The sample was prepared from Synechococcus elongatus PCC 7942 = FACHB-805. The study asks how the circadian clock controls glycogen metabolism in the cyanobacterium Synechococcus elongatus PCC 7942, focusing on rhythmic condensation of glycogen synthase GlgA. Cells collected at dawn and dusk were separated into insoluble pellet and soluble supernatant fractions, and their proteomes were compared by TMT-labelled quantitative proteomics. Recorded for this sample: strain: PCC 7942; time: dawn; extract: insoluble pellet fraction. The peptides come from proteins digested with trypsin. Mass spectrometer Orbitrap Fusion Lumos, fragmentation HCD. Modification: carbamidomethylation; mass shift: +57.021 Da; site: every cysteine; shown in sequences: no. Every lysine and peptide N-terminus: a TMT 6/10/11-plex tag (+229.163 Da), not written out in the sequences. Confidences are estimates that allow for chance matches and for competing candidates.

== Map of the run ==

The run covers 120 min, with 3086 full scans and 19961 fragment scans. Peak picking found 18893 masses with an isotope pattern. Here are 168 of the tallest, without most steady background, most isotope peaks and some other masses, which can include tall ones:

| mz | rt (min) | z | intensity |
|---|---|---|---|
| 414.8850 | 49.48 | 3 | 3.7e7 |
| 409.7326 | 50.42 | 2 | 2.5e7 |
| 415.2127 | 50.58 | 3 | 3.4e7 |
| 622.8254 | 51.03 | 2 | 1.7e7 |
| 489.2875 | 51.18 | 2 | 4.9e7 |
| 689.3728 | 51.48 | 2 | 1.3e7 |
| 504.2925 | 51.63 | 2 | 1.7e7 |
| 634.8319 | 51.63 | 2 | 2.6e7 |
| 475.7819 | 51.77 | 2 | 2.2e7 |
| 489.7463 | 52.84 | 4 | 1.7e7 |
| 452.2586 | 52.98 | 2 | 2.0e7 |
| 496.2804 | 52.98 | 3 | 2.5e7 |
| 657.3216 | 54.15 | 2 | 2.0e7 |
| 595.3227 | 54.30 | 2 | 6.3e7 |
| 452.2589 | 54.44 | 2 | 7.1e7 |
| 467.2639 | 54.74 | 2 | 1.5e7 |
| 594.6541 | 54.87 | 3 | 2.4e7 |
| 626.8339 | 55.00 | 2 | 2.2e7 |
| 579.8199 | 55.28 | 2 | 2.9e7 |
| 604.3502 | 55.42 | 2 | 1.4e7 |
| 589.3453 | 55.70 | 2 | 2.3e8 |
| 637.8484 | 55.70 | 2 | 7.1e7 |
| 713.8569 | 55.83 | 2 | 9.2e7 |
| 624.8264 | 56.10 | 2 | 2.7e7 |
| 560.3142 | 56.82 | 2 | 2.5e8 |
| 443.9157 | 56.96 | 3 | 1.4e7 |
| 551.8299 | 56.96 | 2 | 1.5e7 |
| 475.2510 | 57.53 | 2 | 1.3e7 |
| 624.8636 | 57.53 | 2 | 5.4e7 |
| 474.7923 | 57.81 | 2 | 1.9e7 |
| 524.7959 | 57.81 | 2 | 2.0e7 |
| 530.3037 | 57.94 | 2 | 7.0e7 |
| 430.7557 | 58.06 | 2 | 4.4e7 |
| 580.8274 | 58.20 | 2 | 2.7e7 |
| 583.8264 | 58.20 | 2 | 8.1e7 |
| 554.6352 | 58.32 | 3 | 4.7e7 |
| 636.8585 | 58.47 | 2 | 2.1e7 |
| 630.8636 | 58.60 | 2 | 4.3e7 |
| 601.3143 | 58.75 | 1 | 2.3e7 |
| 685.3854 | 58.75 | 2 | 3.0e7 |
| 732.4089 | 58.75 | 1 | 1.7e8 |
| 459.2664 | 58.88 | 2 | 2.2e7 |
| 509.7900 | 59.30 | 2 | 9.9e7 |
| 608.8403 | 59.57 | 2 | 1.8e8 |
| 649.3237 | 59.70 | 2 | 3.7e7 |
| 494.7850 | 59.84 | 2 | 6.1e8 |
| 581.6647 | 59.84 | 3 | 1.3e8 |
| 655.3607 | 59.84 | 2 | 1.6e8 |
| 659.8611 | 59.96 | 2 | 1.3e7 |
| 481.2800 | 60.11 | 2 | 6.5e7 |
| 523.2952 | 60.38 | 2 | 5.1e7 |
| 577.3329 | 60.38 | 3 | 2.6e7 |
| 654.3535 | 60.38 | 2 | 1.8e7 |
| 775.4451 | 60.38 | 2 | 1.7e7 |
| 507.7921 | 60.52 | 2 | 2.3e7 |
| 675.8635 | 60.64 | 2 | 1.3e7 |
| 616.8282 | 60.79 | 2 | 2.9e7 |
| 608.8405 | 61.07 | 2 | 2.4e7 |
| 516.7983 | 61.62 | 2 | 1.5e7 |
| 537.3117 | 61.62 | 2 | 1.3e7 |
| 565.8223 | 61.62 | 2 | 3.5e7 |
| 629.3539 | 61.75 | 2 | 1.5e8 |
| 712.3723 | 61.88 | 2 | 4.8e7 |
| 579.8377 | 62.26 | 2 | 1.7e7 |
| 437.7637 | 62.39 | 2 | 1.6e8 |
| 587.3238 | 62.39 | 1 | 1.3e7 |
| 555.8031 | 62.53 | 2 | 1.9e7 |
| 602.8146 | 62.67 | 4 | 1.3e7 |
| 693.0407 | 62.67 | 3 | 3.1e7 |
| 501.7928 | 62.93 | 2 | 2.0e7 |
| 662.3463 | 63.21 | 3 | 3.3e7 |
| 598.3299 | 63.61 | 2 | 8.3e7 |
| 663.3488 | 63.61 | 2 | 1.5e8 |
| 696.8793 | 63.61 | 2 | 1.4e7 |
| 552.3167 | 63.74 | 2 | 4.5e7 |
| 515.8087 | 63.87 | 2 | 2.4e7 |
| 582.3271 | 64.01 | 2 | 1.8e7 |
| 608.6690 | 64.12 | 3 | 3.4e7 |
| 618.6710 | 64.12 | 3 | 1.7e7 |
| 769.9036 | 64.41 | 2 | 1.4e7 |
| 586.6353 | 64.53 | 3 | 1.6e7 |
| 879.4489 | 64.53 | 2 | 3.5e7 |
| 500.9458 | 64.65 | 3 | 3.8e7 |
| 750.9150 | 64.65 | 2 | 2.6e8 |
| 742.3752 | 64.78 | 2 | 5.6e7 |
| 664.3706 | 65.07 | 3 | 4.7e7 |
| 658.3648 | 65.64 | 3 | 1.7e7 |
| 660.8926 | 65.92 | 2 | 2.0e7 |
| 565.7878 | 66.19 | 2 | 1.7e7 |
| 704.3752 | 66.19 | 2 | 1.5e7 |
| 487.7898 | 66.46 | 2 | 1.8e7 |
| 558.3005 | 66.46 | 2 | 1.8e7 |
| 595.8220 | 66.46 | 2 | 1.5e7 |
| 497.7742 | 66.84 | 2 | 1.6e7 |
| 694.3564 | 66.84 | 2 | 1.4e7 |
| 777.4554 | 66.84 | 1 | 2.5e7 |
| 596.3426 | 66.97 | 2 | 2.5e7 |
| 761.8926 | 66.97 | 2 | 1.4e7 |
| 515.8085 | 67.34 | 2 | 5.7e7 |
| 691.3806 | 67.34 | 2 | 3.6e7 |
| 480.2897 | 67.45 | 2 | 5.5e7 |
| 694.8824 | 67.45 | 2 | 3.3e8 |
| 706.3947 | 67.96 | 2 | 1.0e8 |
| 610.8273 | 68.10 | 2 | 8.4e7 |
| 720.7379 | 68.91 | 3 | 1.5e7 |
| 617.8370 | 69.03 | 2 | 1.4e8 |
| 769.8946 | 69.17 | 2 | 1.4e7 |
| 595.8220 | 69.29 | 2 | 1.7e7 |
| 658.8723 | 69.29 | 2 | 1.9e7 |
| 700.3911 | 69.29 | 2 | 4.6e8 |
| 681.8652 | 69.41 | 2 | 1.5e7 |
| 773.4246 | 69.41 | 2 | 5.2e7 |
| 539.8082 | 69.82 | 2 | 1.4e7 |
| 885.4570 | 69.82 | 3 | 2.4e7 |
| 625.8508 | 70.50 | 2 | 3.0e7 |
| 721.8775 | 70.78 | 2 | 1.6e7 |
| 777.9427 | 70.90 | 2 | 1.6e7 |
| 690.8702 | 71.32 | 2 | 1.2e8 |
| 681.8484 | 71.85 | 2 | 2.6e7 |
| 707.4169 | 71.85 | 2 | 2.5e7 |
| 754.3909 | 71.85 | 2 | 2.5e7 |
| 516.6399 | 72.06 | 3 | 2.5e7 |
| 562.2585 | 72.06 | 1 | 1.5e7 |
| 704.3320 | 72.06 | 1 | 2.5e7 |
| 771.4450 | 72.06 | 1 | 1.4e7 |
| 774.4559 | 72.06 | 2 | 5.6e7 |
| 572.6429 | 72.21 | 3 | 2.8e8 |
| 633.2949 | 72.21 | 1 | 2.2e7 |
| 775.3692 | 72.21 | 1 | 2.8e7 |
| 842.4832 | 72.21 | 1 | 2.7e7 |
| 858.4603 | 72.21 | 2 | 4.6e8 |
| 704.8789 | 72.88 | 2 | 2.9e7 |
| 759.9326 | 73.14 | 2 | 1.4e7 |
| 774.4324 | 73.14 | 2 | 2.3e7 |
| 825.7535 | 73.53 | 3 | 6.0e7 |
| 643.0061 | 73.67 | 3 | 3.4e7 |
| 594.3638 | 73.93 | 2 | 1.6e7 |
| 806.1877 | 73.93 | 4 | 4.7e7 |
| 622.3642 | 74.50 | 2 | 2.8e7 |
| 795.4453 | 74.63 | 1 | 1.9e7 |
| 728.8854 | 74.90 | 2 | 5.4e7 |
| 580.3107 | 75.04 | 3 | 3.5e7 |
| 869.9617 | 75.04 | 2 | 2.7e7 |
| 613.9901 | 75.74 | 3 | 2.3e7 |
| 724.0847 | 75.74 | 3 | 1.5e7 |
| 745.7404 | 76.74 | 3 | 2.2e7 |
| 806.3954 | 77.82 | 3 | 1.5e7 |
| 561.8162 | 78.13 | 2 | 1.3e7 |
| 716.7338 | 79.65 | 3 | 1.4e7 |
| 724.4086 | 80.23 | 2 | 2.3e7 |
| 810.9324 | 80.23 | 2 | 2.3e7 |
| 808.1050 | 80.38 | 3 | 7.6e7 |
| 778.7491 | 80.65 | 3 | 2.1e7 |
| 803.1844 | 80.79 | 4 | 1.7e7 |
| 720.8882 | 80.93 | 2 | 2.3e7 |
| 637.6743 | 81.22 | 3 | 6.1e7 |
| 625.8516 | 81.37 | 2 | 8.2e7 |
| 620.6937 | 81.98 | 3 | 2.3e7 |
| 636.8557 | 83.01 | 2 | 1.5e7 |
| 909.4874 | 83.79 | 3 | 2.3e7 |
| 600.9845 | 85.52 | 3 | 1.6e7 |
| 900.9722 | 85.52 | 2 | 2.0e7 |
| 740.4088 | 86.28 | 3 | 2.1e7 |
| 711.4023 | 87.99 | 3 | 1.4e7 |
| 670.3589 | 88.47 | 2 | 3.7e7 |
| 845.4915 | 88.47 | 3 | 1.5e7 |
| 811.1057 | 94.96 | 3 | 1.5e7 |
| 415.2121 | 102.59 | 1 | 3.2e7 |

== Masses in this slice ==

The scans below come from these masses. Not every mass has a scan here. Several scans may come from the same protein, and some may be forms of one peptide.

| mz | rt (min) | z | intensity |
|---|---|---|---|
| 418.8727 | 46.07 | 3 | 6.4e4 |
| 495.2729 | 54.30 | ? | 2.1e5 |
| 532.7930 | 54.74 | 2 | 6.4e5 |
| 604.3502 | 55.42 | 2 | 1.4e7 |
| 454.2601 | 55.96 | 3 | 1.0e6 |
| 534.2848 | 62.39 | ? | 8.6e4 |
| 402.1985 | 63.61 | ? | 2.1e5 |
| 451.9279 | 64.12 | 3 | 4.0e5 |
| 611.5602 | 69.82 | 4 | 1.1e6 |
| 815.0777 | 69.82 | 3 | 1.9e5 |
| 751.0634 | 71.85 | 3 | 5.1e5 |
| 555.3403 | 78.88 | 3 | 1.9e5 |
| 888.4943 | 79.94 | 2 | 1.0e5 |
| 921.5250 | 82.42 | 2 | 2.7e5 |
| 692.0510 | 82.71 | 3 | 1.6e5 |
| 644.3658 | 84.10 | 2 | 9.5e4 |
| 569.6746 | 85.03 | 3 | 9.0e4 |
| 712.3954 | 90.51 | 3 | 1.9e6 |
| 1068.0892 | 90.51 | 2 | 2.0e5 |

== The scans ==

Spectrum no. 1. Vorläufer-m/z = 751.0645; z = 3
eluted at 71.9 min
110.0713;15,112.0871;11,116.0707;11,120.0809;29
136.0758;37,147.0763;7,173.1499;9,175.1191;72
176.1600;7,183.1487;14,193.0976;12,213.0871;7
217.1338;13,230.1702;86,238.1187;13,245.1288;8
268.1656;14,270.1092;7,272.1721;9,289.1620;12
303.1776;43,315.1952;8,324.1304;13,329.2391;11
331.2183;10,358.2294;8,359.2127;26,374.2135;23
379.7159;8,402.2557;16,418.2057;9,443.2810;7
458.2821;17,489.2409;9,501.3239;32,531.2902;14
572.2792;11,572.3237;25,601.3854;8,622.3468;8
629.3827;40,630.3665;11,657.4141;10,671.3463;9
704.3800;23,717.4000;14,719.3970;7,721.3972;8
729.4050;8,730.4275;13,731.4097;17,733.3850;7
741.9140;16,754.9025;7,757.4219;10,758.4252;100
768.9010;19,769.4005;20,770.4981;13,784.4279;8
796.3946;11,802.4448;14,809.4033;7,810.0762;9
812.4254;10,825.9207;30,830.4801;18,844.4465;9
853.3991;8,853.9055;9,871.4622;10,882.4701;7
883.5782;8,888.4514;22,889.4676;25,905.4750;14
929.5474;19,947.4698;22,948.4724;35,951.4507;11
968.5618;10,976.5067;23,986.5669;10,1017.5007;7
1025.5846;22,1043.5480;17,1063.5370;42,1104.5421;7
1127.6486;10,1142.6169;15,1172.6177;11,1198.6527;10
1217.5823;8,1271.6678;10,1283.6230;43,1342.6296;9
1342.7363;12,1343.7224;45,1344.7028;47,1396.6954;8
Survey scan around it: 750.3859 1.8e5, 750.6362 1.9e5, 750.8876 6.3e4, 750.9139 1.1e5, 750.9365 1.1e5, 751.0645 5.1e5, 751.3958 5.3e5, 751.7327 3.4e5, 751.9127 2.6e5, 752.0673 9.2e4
Proposed sequence: ATVQEPLGYSSSASILENR
Conf.: 0.99
Source protein: LabA-like protein LalA (lalA, Q31P46)
Matched peaks: b5 (758.4252), cleaved tag (230.1702), y1 (175.1191), b11-H2O (1344.7028), y12 (1283.6230), y10 (1063.5370), b4 (629.3827), immonium Y (136.0758), b3 (501.3239), y8 (889.4676), y9 (976.5067), b8 (1025.5846), y6 (731.4097), b2 (402.2557), internal PLG (268.1656), y4 (531.2902), y7 (802.4448), a5 (730.4275), y2 (289.1620), immonium R-NH3 (112.0871), y8-H2O (871.4622), b7 (968.5618), y3 (418.2057), y13 (1396.6954), y7-H2O (784.4279), a4 (601.3854)

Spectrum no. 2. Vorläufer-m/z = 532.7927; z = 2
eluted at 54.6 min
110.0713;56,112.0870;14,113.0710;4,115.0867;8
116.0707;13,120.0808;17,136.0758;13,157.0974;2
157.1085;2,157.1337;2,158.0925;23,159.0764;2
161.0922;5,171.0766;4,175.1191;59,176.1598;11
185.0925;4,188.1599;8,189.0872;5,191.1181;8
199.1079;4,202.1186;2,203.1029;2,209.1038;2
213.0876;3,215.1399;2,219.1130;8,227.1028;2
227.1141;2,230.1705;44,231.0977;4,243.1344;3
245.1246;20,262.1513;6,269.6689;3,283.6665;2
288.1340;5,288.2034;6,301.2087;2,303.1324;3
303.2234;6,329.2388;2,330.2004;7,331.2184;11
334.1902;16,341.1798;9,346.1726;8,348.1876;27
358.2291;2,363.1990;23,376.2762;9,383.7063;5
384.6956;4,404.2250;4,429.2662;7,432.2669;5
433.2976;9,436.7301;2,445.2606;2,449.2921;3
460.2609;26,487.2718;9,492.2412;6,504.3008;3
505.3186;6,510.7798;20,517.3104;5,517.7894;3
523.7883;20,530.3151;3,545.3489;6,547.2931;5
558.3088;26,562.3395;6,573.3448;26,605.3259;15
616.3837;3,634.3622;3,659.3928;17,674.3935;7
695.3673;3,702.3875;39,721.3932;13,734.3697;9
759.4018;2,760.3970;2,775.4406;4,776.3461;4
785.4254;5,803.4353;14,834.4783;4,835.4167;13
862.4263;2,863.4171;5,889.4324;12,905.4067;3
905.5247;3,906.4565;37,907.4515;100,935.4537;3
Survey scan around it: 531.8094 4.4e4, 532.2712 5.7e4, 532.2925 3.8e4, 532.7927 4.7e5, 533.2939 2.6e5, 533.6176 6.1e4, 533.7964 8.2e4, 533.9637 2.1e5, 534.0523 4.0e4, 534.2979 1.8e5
Proposed sequence: TELETSR
Conf.: 0.99
Source protein: Uncharacterized protein (Synpcc7942_2336, Q31KQ3)
Matched peaks: y1 (175.1191), cleaved tag (230.1705), b4 (702.3875), b3 (573.3448), b2 (460.2609), y1-NH3 (158.0925), y3 (363.1990), parent-H2O 2+ (523.7883), y2-NH3 (245.1246), y5 (605.3259), b5 (803.4353), immonium R-NH3 (112.0870), b1 (331.2184), y6 (734.3697), y3-NH3 (346.1726), a4 (674.3935), y2 (262.1513), y4 (492.2412), a3 (545.3489), a1 (303.2234), b5-H2O (785.4254), a2 (432.2669), a5 (775.4406), y1-H2O (157.1085)

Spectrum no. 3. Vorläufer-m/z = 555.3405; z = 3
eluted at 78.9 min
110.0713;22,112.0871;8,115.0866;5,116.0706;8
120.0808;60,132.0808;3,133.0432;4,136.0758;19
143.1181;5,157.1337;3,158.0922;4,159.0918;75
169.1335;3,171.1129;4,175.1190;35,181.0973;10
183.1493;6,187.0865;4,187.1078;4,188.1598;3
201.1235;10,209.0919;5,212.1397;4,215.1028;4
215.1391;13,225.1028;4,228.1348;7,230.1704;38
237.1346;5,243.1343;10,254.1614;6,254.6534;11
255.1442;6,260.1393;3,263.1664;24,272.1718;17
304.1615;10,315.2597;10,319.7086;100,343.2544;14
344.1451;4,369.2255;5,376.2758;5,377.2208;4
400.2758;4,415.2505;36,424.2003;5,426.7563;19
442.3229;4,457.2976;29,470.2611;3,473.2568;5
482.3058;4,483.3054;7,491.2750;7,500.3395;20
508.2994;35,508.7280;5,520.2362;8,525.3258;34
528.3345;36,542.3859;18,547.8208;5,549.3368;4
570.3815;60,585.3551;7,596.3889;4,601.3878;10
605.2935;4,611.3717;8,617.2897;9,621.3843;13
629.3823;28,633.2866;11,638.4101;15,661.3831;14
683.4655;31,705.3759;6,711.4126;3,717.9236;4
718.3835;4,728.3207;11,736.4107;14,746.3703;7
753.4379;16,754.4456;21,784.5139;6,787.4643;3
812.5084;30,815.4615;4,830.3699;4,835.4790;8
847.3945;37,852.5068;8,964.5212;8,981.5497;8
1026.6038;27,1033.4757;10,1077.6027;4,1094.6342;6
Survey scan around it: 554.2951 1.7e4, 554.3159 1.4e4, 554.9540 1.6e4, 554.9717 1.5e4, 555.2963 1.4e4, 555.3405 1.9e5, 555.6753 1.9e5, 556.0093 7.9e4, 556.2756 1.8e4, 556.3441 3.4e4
Proposed sequence: IGGILEVDIPRPR
Conf.: 0.99
Source protein: Bicarbonate transport ATP-binding protein CmpC (cmpC, Q55107)
Matched peaks: y5 2+ (319.7086), b4 (570.3815), cleaved tag (230.1704), y1 (175.1190), y4-NH3 (508.2994), y4 (525.3258), b5 (683.4655), b6 (812.5084), b3 (457.2976), b8 (1026.6038), y4 2+ (263.1664), y7 2+ (426.7563), a4 (542.3859), y2 (272.1718), y6 (753.4379), y5 (638.4101), y12 2+ (661.3831), y6-NH3 (736.4107), b1 (343.2544), internal LE-CO (215.1391), y5-NH3 (621.3843), y4-NH3 2+ (254.6534), a1 (315.2597), internal LE (243.1343), y7-NH3 (835.4790), y8-NH3 (964.5212), immonium R-NH3 (112.0871), y7 (852.5068), y8 (981.5497), y8 2+ (491.2750), internal GGI (228.1348), y2-H2O (254.1614), a6 (784.5139), y2-NH3 (255.1442), y9 (1094.6342), y9 2+ (547.8208), internal GI-CO (143.1181), y6 2+ (377.2208), parent-H2O 3+ (549.3368), internal GI (171.1129), y1-NH3 (158.0922), b2 (400.2758), internal VD (215.1028), y9-NH3 (1077.6027), internal EVD (344.1451), internal VD-CO (187.1078)

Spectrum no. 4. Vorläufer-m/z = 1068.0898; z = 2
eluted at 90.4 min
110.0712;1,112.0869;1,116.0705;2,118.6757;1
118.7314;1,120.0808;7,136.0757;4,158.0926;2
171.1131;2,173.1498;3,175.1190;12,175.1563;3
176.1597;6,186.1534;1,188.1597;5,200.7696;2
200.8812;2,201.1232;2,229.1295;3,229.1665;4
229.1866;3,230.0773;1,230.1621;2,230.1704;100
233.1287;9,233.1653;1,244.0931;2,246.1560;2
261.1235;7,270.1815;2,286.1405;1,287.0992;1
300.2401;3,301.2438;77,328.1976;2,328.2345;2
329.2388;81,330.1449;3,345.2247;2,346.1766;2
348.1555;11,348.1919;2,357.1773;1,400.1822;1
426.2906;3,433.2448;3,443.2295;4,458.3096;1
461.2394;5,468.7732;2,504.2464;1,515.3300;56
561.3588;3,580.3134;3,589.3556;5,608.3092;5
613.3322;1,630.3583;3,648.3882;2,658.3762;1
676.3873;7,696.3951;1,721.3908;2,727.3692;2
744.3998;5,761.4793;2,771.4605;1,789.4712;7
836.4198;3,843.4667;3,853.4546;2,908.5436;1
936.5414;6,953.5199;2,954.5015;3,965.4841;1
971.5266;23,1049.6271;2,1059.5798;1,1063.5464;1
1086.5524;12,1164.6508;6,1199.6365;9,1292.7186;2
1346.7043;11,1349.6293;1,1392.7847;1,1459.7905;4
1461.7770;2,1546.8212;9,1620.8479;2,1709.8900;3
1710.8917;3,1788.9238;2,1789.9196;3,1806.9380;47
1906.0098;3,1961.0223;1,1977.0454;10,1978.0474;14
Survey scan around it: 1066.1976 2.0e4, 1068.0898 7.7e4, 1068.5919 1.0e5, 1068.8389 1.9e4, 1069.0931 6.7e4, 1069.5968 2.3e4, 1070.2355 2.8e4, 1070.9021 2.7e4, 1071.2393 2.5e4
Proposed sequence: VPYSLFIDQVNDGLVAR
Conf.: 0.99
Source protein: ATP-dependent zinc metalloprotease FtsH (ftsH, Q31NM5)
Matched peaks: cleaved tag (230.1704), b1 (329.2388), a1 (301.2438), y5 (515.3300), y16 (1806.9380), y9 (971.5266), y1 (175.1190), y10 (1086.5524), y12 (1346.7043), internal PYS (348.1555), internal PY-CO (233.1287), y11 (1199.6365), y14 (1546.8212), immonium F (120.0808), b4 (676.3873), internal PY (261.1235), b5 (789.4712), b6 (936.5414), b8 (1164.6508), y7 (744.3998), b3 (589.3556), internal PYSLF (608.3092), internal PYSL (461.2394), y13 (1459.7905), immonium Y (136.0757), y8 (843.4667), y2-NH3 (229.1295), y9-NH3 (954.5015), internal PYS-H2O (330.1449), y15 isotope (1710.8917), b2 (426.2906), y16-NH3 (1789.9196), a3 (561.3588), y15 (1709.8900), y6 (630.3583), b7 (1049.6271), y13-H2O 2+ (721.3908), y2 (246.1560), internal GL (171.1131), y7-NH3 (727.3692), a4 (648.3882), y3 (345.2247), b12 (1620.8479), y16-H2O (1788.9238), internal SL (201.1232), b9 (1292.7186), y3-NH3 (328.1976), internal SLF (348.1919), internal GLV (270.1815), y9-H2O (953.5199), internal DQ (244.0931), y1-NH3 (158.0926), a5 (761.4793), immonium R-NH3 (112.0869), b4-H2O (658.3762), internal ND (230.0773), a6 (908.5436), internal NDG (287.0992), y4 (458.3096), parent-NH3 2+ (1059.5798), internal IDQ (357.1773), internal FIDQ (504.2464), b5-H2O (771.4605), internal DGL (286.1405), y6-NH3 (613.3322), internal NDGL (400.1822)

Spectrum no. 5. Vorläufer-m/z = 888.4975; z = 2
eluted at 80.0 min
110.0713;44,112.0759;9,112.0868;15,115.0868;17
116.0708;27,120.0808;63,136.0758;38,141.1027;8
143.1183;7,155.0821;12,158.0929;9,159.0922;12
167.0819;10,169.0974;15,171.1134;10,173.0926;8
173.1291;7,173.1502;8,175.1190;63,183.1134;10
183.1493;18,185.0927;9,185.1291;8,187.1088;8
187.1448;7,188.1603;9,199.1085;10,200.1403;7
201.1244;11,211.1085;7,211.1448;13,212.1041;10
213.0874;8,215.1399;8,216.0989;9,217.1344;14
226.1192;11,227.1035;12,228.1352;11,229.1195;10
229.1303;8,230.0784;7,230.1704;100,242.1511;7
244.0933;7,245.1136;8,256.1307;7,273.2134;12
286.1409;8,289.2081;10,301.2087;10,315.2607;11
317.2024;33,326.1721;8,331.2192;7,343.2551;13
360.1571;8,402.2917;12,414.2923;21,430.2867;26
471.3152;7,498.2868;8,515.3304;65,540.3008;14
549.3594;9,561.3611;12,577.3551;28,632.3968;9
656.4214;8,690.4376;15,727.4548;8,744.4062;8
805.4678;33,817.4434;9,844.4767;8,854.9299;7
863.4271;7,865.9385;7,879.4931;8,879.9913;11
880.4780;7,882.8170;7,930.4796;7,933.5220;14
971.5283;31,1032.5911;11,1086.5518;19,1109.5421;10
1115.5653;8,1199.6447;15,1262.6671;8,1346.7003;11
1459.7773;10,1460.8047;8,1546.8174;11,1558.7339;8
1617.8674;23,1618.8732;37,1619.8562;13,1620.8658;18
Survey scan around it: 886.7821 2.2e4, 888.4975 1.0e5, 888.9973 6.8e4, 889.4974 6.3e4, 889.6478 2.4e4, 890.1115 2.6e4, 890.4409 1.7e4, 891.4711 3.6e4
Compared with scan 4, the neutral mass is about 359.18 Da lighter. Recurring here: that scan's y1, y5, y7, y9, y10, y11, y12 and y13. Moved by the same mass: that scan's b4 to 317.2024 (b1 here), b5 to 430.2867 (b2 here), b6 to 577.3551 (b3 here), b7 to 690.4376 (b4 here), b8 to 805.4678 (b5 here).
Proposed sequence: SLFIDQVNDGLVAR
Conf.: 0.99
Source protein: ATP-dependent zinc metalloprotease FtsH (ftsH, Q31NM5)
Matched peaks: cleaved tag (230.1704), y5 (515.3304), y1 (175.1190), immonium F (120.0808), b5 (805.4678), b1 (317.2024), y9 (971.5283), b3 (577.3551), b2 (430.2867), y10 (1086.5518), immonium R-NH3 (112.0868), y11 (1199.6447), b4 (690.4376), b6 (933.5220), a2 (402.2917), y12 (1346.7003), parent-NH3 2+ (879.9913), b7 (1032.5911), y13 (1459.7773), a1 (289.2081), y1-NH3 (158.0929), a3 (549.3594), y13 isotope (1460.8047), y2-NH3 (229.1303), y7 (744.4062), internal DGL (286.1409), parent-H2O 2+ (879.4931), parent-NH3 2+ isotope (880.4780)

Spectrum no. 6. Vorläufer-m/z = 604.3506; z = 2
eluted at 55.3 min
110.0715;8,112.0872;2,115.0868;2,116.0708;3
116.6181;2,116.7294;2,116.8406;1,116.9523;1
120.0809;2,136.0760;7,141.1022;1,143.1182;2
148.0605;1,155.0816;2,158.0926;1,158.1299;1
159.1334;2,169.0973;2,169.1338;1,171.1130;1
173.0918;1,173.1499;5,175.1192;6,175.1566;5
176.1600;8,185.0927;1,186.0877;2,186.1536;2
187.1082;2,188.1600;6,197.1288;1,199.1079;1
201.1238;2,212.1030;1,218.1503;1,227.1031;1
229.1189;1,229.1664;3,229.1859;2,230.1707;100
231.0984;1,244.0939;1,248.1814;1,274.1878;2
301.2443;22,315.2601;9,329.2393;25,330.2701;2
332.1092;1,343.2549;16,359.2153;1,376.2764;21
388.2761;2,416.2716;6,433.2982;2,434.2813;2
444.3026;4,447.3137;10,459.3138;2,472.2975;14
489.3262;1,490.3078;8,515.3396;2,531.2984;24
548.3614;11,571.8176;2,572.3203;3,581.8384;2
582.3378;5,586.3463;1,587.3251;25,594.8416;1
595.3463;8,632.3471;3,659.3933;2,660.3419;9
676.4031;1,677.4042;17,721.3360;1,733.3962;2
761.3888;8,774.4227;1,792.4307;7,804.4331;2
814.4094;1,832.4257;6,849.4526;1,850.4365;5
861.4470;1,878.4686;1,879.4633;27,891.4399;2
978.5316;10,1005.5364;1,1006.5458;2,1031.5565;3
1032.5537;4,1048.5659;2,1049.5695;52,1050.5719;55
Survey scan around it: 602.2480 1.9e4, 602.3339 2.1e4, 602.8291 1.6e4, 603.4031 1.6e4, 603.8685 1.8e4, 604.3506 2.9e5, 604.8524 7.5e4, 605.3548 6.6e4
Proposed sequence: VSDETAK
Conf.: 0.99
Source protein: ATP-dependent zinc metalloprotease FtsH (ftsH, Q31NM5)
Matched peaks: cleaved tag (230.1707), y6 (879.4633), b1 (329.2393), b3 (531.2984), a1 (301.2443), y1 (376.2764), y4 (677.4042), y3 (548.3614), y2 (447.3137), b4 (660.3419), parent-H2O 2+ (595.3463), b5 (761.3888), y5 (792.4307), b6 (832.4257), b2 (416.2716), a4 (632.3471), a6 (804.4331), a5 (733.3962), y4-H2O (659.3933), a2 (388.2761), y6-H2O (861.4470), internal SDE (332.1092), y5-H2O (774.4227), b6-H2O (814.4094)

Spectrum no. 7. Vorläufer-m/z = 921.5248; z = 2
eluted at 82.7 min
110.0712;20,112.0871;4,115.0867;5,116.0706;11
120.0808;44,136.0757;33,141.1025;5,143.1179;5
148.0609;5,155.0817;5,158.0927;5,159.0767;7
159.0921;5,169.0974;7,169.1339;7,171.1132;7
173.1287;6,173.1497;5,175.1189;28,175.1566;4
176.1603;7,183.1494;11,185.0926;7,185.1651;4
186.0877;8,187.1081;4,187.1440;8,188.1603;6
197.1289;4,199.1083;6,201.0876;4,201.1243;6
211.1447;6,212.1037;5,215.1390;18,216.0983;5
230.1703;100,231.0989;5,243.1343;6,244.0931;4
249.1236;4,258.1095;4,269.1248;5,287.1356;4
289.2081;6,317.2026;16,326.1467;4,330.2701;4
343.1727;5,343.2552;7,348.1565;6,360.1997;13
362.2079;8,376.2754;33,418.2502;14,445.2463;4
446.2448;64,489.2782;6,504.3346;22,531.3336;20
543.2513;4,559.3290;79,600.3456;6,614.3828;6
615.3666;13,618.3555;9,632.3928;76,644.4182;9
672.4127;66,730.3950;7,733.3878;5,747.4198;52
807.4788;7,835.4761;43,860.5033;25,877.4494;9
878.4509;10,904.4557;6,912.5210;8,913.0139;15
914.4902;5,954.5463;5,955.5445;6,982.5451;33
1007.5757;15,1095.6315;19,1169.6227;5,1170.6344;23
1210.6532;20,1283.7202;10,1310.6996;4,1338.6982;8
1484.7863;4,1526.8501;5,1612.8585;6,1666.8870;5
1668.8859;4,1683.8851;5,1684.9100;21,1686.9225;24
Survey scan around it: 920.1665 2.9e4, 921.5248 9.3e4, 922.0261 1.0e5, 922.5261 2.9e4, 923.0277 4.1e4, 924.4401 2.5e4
Proposed sequence: SEIIYFLN(deam)QQK
Conf.: 0.99
Source protein: Bicarbonate transport ATP-binding protein CmpC (cmpC, Q55107)
Matched peaks: cleaved tag (230.1703), b3 (559.3290), y3 (632.3928), b4 (672.4127), b2 (446.2448), y4 (747.4198), immonium F (120.0808), b5 (835.4761), b6 (982.5451), y1 (376.2754), immonium Y (136.0757), y5 (860.5033), y7 (1170.6344), y2 (504.3346), a3 (531.3336), b8 (1210.6532), b7 (1095.6315), internal EI-CO (215.1390), b1 (317.2026), parent-NH3 2+ (913.0139), y6 (1007.5757), a2 (418.2502), y3-NH3 (615.3666), y8 (1283.7202), a4 (644.4182), parent-H2O 2+ (912.5210), y4-NH3 (730.3950), a5 (807.4788), internal EI (243.1343), a6 isotope (955.5445), y3-H2O (614.3828), a1 (289.2081), a6 (954.5463), internal N(deam)Q-CO (216.0983), internal N(deam)Q (244.0931)

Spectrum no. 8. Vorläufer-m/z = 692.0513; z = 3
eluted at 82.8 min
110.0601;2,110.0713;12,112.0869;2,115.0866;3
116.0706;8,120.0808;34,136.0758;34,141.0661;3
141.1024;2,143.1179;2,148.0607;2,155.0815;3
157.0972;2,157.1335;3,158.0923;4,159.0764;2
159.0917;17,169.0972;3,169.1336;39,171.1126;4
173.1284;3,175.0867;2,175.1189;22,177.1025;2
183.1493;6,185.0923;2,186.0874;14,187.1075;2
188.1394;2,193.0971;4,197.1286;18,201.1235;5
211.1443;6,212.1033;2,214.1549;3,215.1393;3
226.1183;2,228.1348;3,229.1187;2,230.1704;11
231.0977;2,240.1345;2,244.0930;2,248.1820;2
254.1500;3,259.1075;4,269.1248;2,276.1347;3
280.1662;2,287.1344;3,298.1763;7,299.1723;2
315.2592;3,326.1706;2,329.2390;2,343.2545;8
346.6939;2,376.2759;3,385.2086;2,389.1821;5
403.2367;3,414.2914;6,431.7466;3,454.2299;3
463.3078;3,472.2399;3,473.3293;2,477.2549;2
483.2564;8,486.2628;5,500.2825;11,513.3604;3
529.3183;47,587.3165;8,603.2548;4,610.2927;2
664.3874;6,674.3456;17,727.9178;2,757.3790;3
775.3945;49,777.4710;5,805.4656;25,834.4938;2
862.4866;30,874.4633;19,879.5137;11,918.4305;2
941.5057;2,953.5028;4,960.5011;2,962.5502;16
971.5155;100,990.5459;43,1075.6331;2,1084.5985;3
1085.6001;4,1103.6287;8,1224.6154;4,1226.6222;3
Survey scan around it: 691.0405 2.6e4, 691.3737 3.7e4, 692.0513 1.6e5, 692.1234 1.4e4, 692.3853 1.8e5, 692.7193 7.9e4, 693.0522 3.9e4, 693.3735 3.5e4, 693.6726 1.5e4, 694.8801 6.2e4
Proposed sequence: LADYLGQLPVTSSPVER
Conf.: 0.99
Source protein: SPFH domain, Band 7 family protein (Synpcc7942_2412, Q31KH7)
Matched peaks: y9 (971.5155), y7 (775.3945), b3 (529.3183), b7 (990.5459), internal PV-CO (169.1336), immonium Y (136.0758), b6 (862.4866), b5 (805.4656), y1 (175.1189), y8 (874.4633), internal PV (197.1286), y6 (674.3456), a7 (962.5502), internal GQ (186.0874), cleaved tag (230.1704), y4 (500.2825), y4-NH3 (483.2564), b1 (343.2545), b8 (1103.6287), y5 (587.3165), internal PVT (298.1763), b2 (414.2914), internal LP (211.1443), internal LP-CO (183.1493), y9 2+ (486.2628), internal VT (201.1235), a5 (777.4710), y9-H2O (953.5028), internal LG (171.1126), y10 isotope (1085.6001), y1-NH3 (158.0923), y10 (1084.5985), a1 (315.2592), internal VT-CO (173.1284), y7-H2O (757.3790), y2-NH3 (287.1344), internal PVTSS (472.2399), immonium R-NH3 (112.0869), internal PVE (326.1706), internal LG-CO (143.1179), internal LGQ (299.1723), a8 (1075.6331), internal SP-CO (157.0972), internal VE (229.1187), y9-H2O 2+ (477.2549), a6 (834.4938), internal SP (185.0923), internal PVT-H2O (280.1662), internal PVTS (385.2086)

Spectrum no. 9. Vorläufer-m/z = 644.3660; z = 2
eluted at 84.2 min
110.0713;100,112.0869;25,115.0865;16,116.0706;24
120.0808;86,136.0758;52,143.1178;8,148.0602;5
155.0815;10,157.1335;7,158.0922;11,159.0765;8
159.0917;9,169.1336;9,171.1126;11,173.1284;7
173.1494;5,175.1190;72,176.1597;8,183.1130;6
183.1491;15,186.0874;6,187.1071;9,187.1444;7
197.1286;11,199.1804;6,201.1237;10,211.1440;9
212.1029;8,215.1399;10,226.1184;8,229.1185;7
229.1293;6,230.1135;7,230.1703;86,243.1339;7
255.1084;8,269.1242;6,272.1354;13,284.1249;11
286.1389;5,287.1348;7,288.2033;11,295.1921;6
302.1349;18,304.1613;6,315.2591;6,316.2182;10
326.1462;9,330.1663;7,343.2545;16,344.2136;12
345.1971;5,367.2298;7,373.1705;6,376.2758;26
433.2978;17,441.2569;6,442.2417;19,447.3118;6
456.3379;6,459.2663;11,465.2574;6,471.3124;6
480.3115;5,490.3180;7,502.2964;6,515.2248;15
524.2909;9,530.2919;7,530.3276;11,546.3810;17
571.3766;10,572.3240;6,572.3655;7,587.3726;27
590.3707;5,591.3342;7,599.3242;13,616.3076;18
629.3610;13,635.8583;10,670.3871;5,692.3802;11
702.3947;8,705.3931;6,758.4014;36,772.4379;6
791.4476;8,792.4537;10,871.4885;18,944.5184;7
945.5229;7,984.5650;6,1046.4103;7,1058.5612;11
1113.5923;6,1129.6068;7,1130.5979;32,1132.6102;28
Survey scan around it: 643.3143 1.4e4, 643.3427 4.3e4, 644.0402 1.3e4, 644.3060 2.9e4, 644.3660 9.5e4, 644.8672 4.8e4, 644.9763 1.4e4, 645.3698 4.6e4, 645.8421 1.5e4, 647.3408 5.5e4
Proposed sequence: NWVEILER
Conf.: 0.99
Source protein: Bicarbonate transport ATP-binding protein CmpC (cmpC, Q55107)
Matched peaks: cleaved tag (230.1703), y1 (175.1190), b4 (758.4014), immonium R-NH3 (112.0869), b5 (871.4885), b3 (629.3610), b1 (344.2136), y1-NH3 (158.0922), y4 (530.3276), a1 (316.2182), parent-NH3 2+ (635.8583), immonium W (159.0917), b2 (530.2919), y2-NH3 (287.1348), y7 isotope (945.5229), y7 (944.5184), a2 (502.2964), b6 (984.5650), y2 (304.1613)

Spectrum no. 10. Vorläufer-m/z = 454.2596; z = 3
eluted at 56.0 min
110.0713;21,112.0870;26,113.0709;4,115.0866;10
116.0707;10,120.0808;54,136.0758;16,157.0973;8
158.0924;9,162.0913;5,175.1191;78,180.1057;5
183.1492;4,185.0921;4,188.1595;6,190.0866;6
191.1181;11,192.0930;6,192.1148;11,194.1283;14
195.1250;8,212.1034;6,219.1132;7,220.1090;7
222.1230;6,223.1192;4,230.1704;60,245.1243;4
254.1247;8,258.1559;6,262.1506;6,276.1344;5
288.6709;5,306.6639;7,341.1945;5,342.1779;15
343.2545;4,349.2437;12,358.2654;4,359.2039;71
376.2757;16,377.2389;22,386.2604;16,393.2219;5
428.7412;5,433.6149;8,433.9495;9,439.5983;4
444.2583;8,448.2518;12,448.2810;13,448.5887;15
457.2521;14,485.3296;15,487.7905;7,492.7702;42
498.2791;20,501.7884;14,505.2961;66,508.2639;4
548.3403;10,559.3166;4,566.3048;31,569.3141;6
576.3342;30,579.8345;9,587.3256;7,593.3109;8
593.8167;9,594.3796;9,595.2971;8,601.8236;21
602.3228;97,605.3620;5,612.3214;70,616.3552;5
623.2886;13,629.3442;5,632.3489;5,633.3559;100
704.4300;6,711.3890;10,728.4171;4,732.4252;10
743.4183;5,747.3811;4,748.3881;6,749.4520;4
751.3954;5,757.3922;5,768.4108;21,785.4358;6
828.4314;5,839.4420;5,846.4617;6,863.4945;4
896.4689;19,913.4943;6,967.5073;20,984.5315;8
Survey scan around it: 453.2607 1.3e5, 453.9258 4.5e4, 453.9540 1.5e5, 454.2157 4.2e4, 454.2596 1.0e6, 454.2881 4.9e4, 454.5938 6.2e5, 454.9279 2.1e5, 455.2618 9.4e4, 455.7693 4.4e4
Proposed sequence: FAGAGVNRPSR
Conf.: 0.99
Source protein: Bicarbonate transport ATP-binding protein CmpC (cmpC, Q55107)
Matched peaks: b5 (633.3559), y1 (175.1191), y3 (359.2039), y5-NH3 (612.3214), b3 (505.2961), cleaved tag (230.1704), immonium F (120.0808), y10 2+ (492.7702), b4 (576.3342), immonium R-NH3 (112.0870), b1 (377.2389), y7-NH3 (768.4108), y4-NH3 (498.2791), y10-NH3 (967.5073), y9-NH3 (896.4689), parent-NH3 3+ (448.5887), y3-NH3 (342.1779), b8 2+ (501.7884), y9 2+ (457.2521), parent-H2O 3+ (448.2518), a1 (349.2437), y6-NH3 (711.3890), b6 (732.4252), a4 (548.3403), y1-NH3 (158.0924), y10 (984.5315), internal GV (157.0973), y5-NH3 2+ (306.6639), y4 2+ (258.1559), y2 (262.1506), y9 (913.4943), a6 (704.4300), b7 (846.4617), y7 (785.4358), y3-H2O (341.1945), y7 2+ (393.2219), y8 2+ (428.7412), y5 (629.3442), y8-NH3 (839.4420), y3 2+ (180.1057), a5 (605.3620), y2-NH3 (245.1243), y6 (728.4171), internal PS (185.0921)

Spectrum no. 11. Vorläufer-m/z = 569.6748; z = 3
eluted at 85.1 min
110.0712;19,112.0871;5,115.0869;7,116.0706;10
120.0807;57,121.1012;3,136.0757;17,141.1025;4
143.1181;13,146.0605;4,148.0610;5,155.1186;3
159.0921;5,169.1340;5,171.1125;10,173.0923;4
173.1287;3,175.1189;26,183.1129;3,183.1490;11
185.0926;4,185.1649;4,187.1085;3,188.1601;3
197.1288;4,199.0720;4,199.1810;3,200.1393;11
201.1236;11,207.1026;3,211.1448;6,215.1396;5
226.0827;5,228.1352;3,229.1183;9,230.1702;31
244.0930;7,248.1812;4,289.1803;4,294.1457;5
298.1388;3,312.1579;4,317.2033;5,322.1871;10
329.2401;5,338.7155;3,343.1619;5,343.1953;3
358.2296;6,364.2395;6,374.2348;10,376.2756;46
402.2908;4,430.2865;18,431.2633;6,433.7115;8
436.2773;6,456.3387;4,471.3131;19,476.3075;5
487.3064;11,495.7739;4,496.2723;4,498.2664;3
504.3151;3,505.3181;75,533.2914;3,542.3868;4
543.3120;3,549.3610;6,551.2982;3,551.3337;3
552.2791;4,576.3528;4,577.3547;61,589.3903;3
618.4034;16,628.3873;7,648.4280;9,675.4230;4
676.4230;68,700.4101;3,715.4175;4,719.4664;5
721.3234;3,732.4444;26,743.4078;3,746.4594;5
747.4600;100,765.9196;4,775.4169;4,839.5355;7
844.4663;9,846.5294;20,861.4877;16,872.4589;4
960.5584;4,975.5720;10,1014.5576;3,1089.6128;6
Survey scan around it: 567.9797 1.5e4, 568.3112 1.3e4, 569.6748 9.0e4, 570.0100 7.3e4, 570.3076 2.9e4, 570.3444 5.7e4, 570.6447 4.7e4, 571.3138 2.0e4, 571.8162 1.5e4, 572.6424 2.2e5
Proposed sequence: SLFVAVENIEK
Conf.: 0.99
Source protein: Bicarbonate transport ATP-binding protein CmpC (cmpC, Q55107)
Matched peaks: b5 (747.4600), y2 (505.3181), b4 (676.4230), b3 (577.3547), immonium F (120.0807), y1 (376.2756), cleaved tag (230.1702), y4 (732.4444), b6 (846.5294), b2 (430.2865), y3 (618.4034), y5 (861.4877), internal VA-CO (143.1181), y2-H2O (487.3064), internal NI-CO (200.1393), internal VE-CO (201.1236), b7 (975.5720), internal VA (171.1125), a4 (648.4280), internal VE (229.1183), y5-NH3 (844.4663), internal EN (244.0930), internal LFVA (431.2633), b8 (1089.6128), a3 (549.3610), internal VEN (343.1619), internal EN-H2O (226.0827), b1 (317.2033), a5 (719.4664), y4-NH3 (715.4175), a2 (402.2908), y6 (960.5584), y7-NH3 (1014.5576), internal NI (228.1352)

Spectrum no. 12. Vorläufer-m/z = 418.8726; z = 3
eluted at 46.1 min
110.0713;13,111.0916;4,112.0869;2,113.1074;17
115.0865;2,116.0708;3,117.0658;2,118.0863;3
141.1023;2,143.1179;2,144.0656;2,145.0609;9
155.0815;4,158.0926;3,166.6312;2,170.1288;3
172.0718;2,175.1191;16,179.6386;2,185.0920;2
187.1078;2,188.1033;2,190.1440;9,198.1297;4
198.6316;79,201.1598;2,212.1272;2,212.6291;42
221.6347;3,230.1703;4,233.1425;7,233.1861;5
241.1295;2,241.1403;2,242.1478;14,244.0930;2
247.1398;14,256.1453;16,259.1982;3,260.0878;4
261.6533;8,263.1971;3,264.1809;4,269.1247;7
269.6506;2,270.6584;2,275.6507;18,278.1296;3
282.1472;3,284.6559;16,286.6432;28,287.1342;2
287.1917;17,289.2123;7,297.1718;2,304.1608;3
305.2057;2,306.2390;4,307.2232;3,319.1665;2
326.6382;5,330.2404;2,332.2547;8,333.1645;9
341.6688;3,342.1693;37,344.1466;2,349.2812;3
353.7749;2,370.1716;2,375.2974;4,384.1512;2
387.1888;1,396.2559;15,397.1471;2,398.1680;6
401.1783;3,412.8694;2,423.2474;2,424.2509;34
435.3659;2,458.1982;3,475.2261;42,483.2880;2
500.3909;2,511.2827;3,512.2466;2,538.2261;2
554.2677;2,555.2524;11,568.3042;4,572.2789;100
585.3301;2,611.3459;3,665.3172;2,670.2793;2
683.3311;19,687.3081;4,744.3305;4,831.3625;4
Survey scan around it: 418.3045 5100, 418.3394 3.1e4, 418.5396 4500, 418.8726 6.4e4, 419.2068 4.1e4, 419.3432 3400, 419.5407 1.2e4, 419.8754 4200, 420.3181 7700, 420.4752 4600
Proposed sequence: GHSGDPGNER
Conf.: 0.99
Source protein: Ribonuclease H (rnhA, Q31L56)
Matched peaks: y5 (572.2789), y4 (475.2261), b2 2+ (212.6291), b5 2+ (342.1693), b2 (424.2509), y5 2+ (286.6432), b5 (683.3311), b4-H2O 2+ (275.6507), b1 (287.1917), b4 2+ (284.6559), y1 (175.1191), b3 2+ (256.1453), a2 (396.2559), b3-H2O 2+ (247.1398), immonium H (110.0713), y5-NH3 (555.2524), b5-H2O 2+ (333.1645), internal SG (145.0609), internal PGN (269.1247), internal PGNE (398.1680), internal SGD (260.0878), cleaved tag (230.1703), internal PG (155.0815), b4 (568.3042), y6 (687.3081), y8 (831.3625), y7 (744.3305), y3-NH3 (401.1783), y2 (304.1608), y1-NH3 (158.0926), b3 (511.2827), y4-NH3 (458.1982), y5-NH3 2+ (278.1296), a1 (259.1982), parent-H2O 3+ (412.8694), b5-H2O (665.3172), immonium R-NH3 (112.0869), internal NE (244.0930), a3 (483.2880), y5-H2O (554.2677), internal HSGD (397.1471), internal SG-CO (117.0658), y6-NH3 (670.2793), internal DPGN (384.1512), y2-NH3 (287.1342), internal GN (172.0718)

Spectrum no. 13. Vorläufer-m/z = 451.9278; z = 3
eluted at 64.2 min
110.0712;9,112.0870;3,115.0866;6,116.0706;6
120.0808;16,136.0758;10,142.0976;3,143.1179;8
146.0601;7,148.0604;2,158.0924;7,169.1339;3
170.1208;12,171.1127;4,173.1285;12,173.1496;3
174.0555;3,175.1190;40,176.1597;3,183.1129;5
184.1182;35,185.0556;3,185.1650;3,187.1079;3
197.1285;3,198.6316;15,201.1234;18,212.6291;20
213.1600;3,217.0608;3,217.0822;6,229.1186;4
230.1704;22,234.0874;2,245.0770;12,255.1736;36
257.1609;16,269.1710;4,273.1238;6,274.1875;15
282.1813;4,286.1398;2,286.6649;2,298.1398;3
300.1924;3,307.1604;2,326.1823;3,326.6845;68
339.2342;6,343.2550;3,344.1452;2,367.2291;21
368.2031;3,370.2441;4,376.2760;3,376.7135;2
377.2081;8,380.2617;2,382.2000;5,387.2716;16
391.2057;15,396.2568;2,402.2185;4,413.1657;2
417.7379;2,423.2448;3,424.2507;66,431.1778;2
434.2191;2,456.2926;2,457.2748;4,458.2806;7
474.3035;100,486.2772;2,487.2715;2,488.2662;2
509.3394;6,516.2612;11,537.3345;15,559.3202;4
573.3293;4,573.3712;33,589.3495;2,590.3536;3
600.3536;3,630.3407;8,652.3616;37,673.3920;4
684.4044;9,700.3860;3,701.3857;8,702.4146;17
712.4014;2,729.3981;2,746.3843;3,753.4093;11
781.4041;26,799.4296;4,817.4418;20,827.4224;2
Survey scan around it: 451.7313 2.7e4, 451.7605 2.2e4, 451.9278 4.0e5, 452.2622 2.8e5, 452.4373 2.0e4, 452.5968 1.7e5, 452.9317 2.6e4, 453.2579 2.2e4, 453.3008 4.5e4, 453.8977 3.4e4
Proposed sequence: HGLDEVSLVR
Conf.: 0.99
Source protein: Bicarbonate transport ATP-binding protein CmpC (cmpC, Q55107)
Matched peaks: y4 (474.3035), b4 2+ (326.6845), b2 (424.2507), y1 (175.1190), b4 (652.3616), b1 2+ (184.1182), y5 (573.3712), b5 (781.4041), cleaved tag (230.1704), b1 (367.2291), b2 2+ (212.6291), y7 (817.4418), internal SL (201.1234), y6 (702.4146), y3 (387.2716), y2-NH3 (257.1609), y2 (274.1875), b5 2+ (391.2057), b3 (537.3345), internal SL-CO (173.1285), internal DE (245.0770), a5 (753.4093), y6-H2O (684.4044), immonium H (110.0712), internal GL-CO (143.1179), y1-NH3 (158.0924), internal DE-CO (217.0822), a1 (339.2342), a3 (509.3394), internal SL-H2O (183.1129), b5-H2O 2+ (382.2000), internal LD (229.1186), y4-NH3 (457.2748), internal VSL-H2O (282.1813), y3-NH3 (370.2441), b3 2+ (269.1710), internal GL (171.1127), y7-H2O (799.4296), internal LV-CO (185.1650), internal VSL (300.1924), internal VS (187.1079), immonium R-NH3 (112.0870), internal LV (213.1600), a2 (396.2568), internal DEV (344.1452), internal DEVS (431.1778), y4-H2O (456.2926), internal GLD (286.1398)

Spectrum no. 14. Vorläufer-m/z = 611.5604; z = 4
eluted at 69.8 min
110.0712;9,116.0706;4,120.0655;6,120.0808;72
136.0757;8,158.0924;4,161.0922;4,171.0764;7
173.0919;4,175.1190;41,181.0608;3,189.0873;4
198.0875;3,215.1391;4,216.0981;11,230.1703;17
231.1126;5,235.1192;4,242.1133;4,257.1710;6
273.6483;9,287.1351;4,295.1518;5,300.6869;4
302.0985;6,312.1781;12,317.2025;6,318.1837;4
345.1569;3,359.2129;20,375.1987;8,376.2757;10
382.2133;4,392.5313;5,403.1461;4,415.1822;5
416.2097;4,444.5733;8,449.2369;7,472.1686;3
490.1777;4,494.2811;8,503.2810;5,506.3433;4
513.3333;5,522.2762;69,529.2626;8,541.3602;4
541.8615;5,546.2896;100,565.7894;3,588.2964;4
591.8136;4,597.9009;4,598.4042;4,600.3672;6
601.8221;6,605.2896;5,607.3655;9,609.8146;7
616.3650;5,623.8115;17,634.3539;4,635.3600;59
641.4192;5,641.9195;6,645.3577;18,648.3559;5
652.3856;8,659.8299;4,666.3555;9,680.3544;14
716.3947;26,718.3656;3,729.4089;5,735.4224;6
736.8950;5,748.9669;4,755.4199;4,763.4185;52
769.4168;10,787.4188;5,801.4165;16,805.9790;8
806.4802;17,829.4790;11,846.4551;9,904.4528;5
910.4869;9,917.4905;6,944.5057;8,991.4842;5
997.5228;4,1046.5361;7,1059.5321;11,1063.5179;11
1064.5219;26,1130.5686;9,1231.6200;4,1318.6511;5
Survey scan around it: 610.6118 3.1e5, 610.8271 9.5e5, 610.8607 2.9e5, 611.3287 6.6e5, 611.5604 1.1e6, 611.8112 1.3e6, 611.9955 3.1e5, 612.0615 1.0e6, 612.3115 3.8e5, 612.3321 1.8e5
Proposed sequence: EYIQFSQSTADDLAVPHHR
Conf.: 0.99
Source protein: Bicarbonate transport ATP-binding protein CmpC (cmpC, Q55107)
Matched peaks: y4 (546.2896), immonium F (120.0808), b2 (522.2762), b3 (635.3600), b4 (763.4185), y1 (175.1190), y6 (716.3947), b1 (359.2129), y5 (645.3577), cleaved tag (230.1703), y2 (312.1781), internal SQ (216.0981), y7 (829.4790), y9 (1059.5321), immonium H (110.0712), b5 (910.4869), y10 (1130.5686), y4 2+ (273.6483), a3 (607.3655), y8 (944.5057), y4-NH3 (529.2626), a2 (494.2811), immonium Y (136.0757), y3 (449.2369), internal ST-H2O (171.0764), internal ADD (302.0985), a4 (735.4224), internal ADDL (415.1822), y2-NH3 (295.1518), y12 (1318.6511), y1-NH3 (158.0924), internal TA (173.0919), internal TADD (403.1461), internal ST-CO (161.0922), internal PH (235.1192), b6 (997.5228), y11 (1231.6200), internal ST (189.0873), y12 2+ (659.8299), internal SQ-H2O (198.0875), y10 2+ (565.7894)
Another precursor seems to contribute: SWITEAER/2 at m/z 610.83, with y3 (375.1987), b2 (503.2810), y5 (605.2896), b3 (616.3650), y6 (718.3656), b5 (846.4551), y7 (904.4528), b6 (917.4905), b7 (1046.5361)

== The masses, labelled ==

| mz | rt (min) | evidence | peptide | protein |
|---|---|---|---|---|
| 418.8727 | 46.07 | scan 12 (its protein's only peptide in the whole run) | GHSGDPGNER | rnhA (rests on one peptide) |
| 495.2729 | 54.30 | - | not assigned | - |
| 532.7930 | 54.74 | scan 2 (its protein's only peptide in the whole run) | TELETSR | Uncharacterized protein (Q31KQ3) (rests on one peptide) |
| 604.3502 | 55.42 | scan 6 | VSDETAK | ftsH |
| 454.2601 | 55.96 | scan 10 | FAGAGVNRPSR | cmpC |
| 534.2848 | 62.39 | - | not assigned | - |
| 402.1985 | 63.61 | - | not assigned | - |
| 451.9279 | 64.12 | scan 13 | HGLDEVSLVR | cmpC |
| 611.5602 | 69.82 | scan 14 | EYIQFSQSTADDLAVPHHR | cmpC |
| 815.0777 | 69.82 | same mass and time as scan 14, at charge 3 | EYIQFSQSTADDLAVPHHR | cmpC |
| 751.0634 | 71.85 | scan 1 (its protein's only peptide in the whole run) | ATVQEPLGYSSSASILENR | lalA (rests on one peptide) |
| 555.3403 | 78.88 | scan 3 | IGGILEVDIPRPR | cmpC |
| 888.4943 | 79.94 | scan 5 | SLFIDQVNDGLVAR | ftsH |
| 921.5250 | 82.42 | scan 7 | SEIIYFLN(deam)QQK | cmpC |
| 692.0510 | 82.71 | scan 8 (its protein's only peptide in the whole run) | LADYLGQLPVTSSPVER | SPFH domain, Band 7 family protein (Q31KH7) (rests on one peptide) |
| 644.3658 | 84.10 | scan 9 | NWVEILER | cmpC |
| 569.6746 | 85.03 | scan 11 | SLFVAVENIEK | cmpC |
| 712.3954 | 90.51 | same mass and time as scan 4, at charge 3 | VPYSLFIDQVNDGLVAR | ftsH |
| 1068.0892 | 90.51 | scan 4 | VPYSLFIDQVNDGLVAR | ftsH |

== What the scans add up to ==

- Scans 3, 7, 9, 10, 11, 13 and 14: 7 peptides of Bicarbonate transport ATP-binding protein CmpC (cmpC, Q55107). These scans cover residues 2-12, 220-232, 248-258, 306-315, 536-565 and 586-593 of its 663 residues.
- Scans 4, 5 and 6: 3 peptides of ATP-dependent zinc metalloprotease FtsH (ftsH, Q31NM5). These scans cover residues 44-60 and 556-562 of its 623 residues.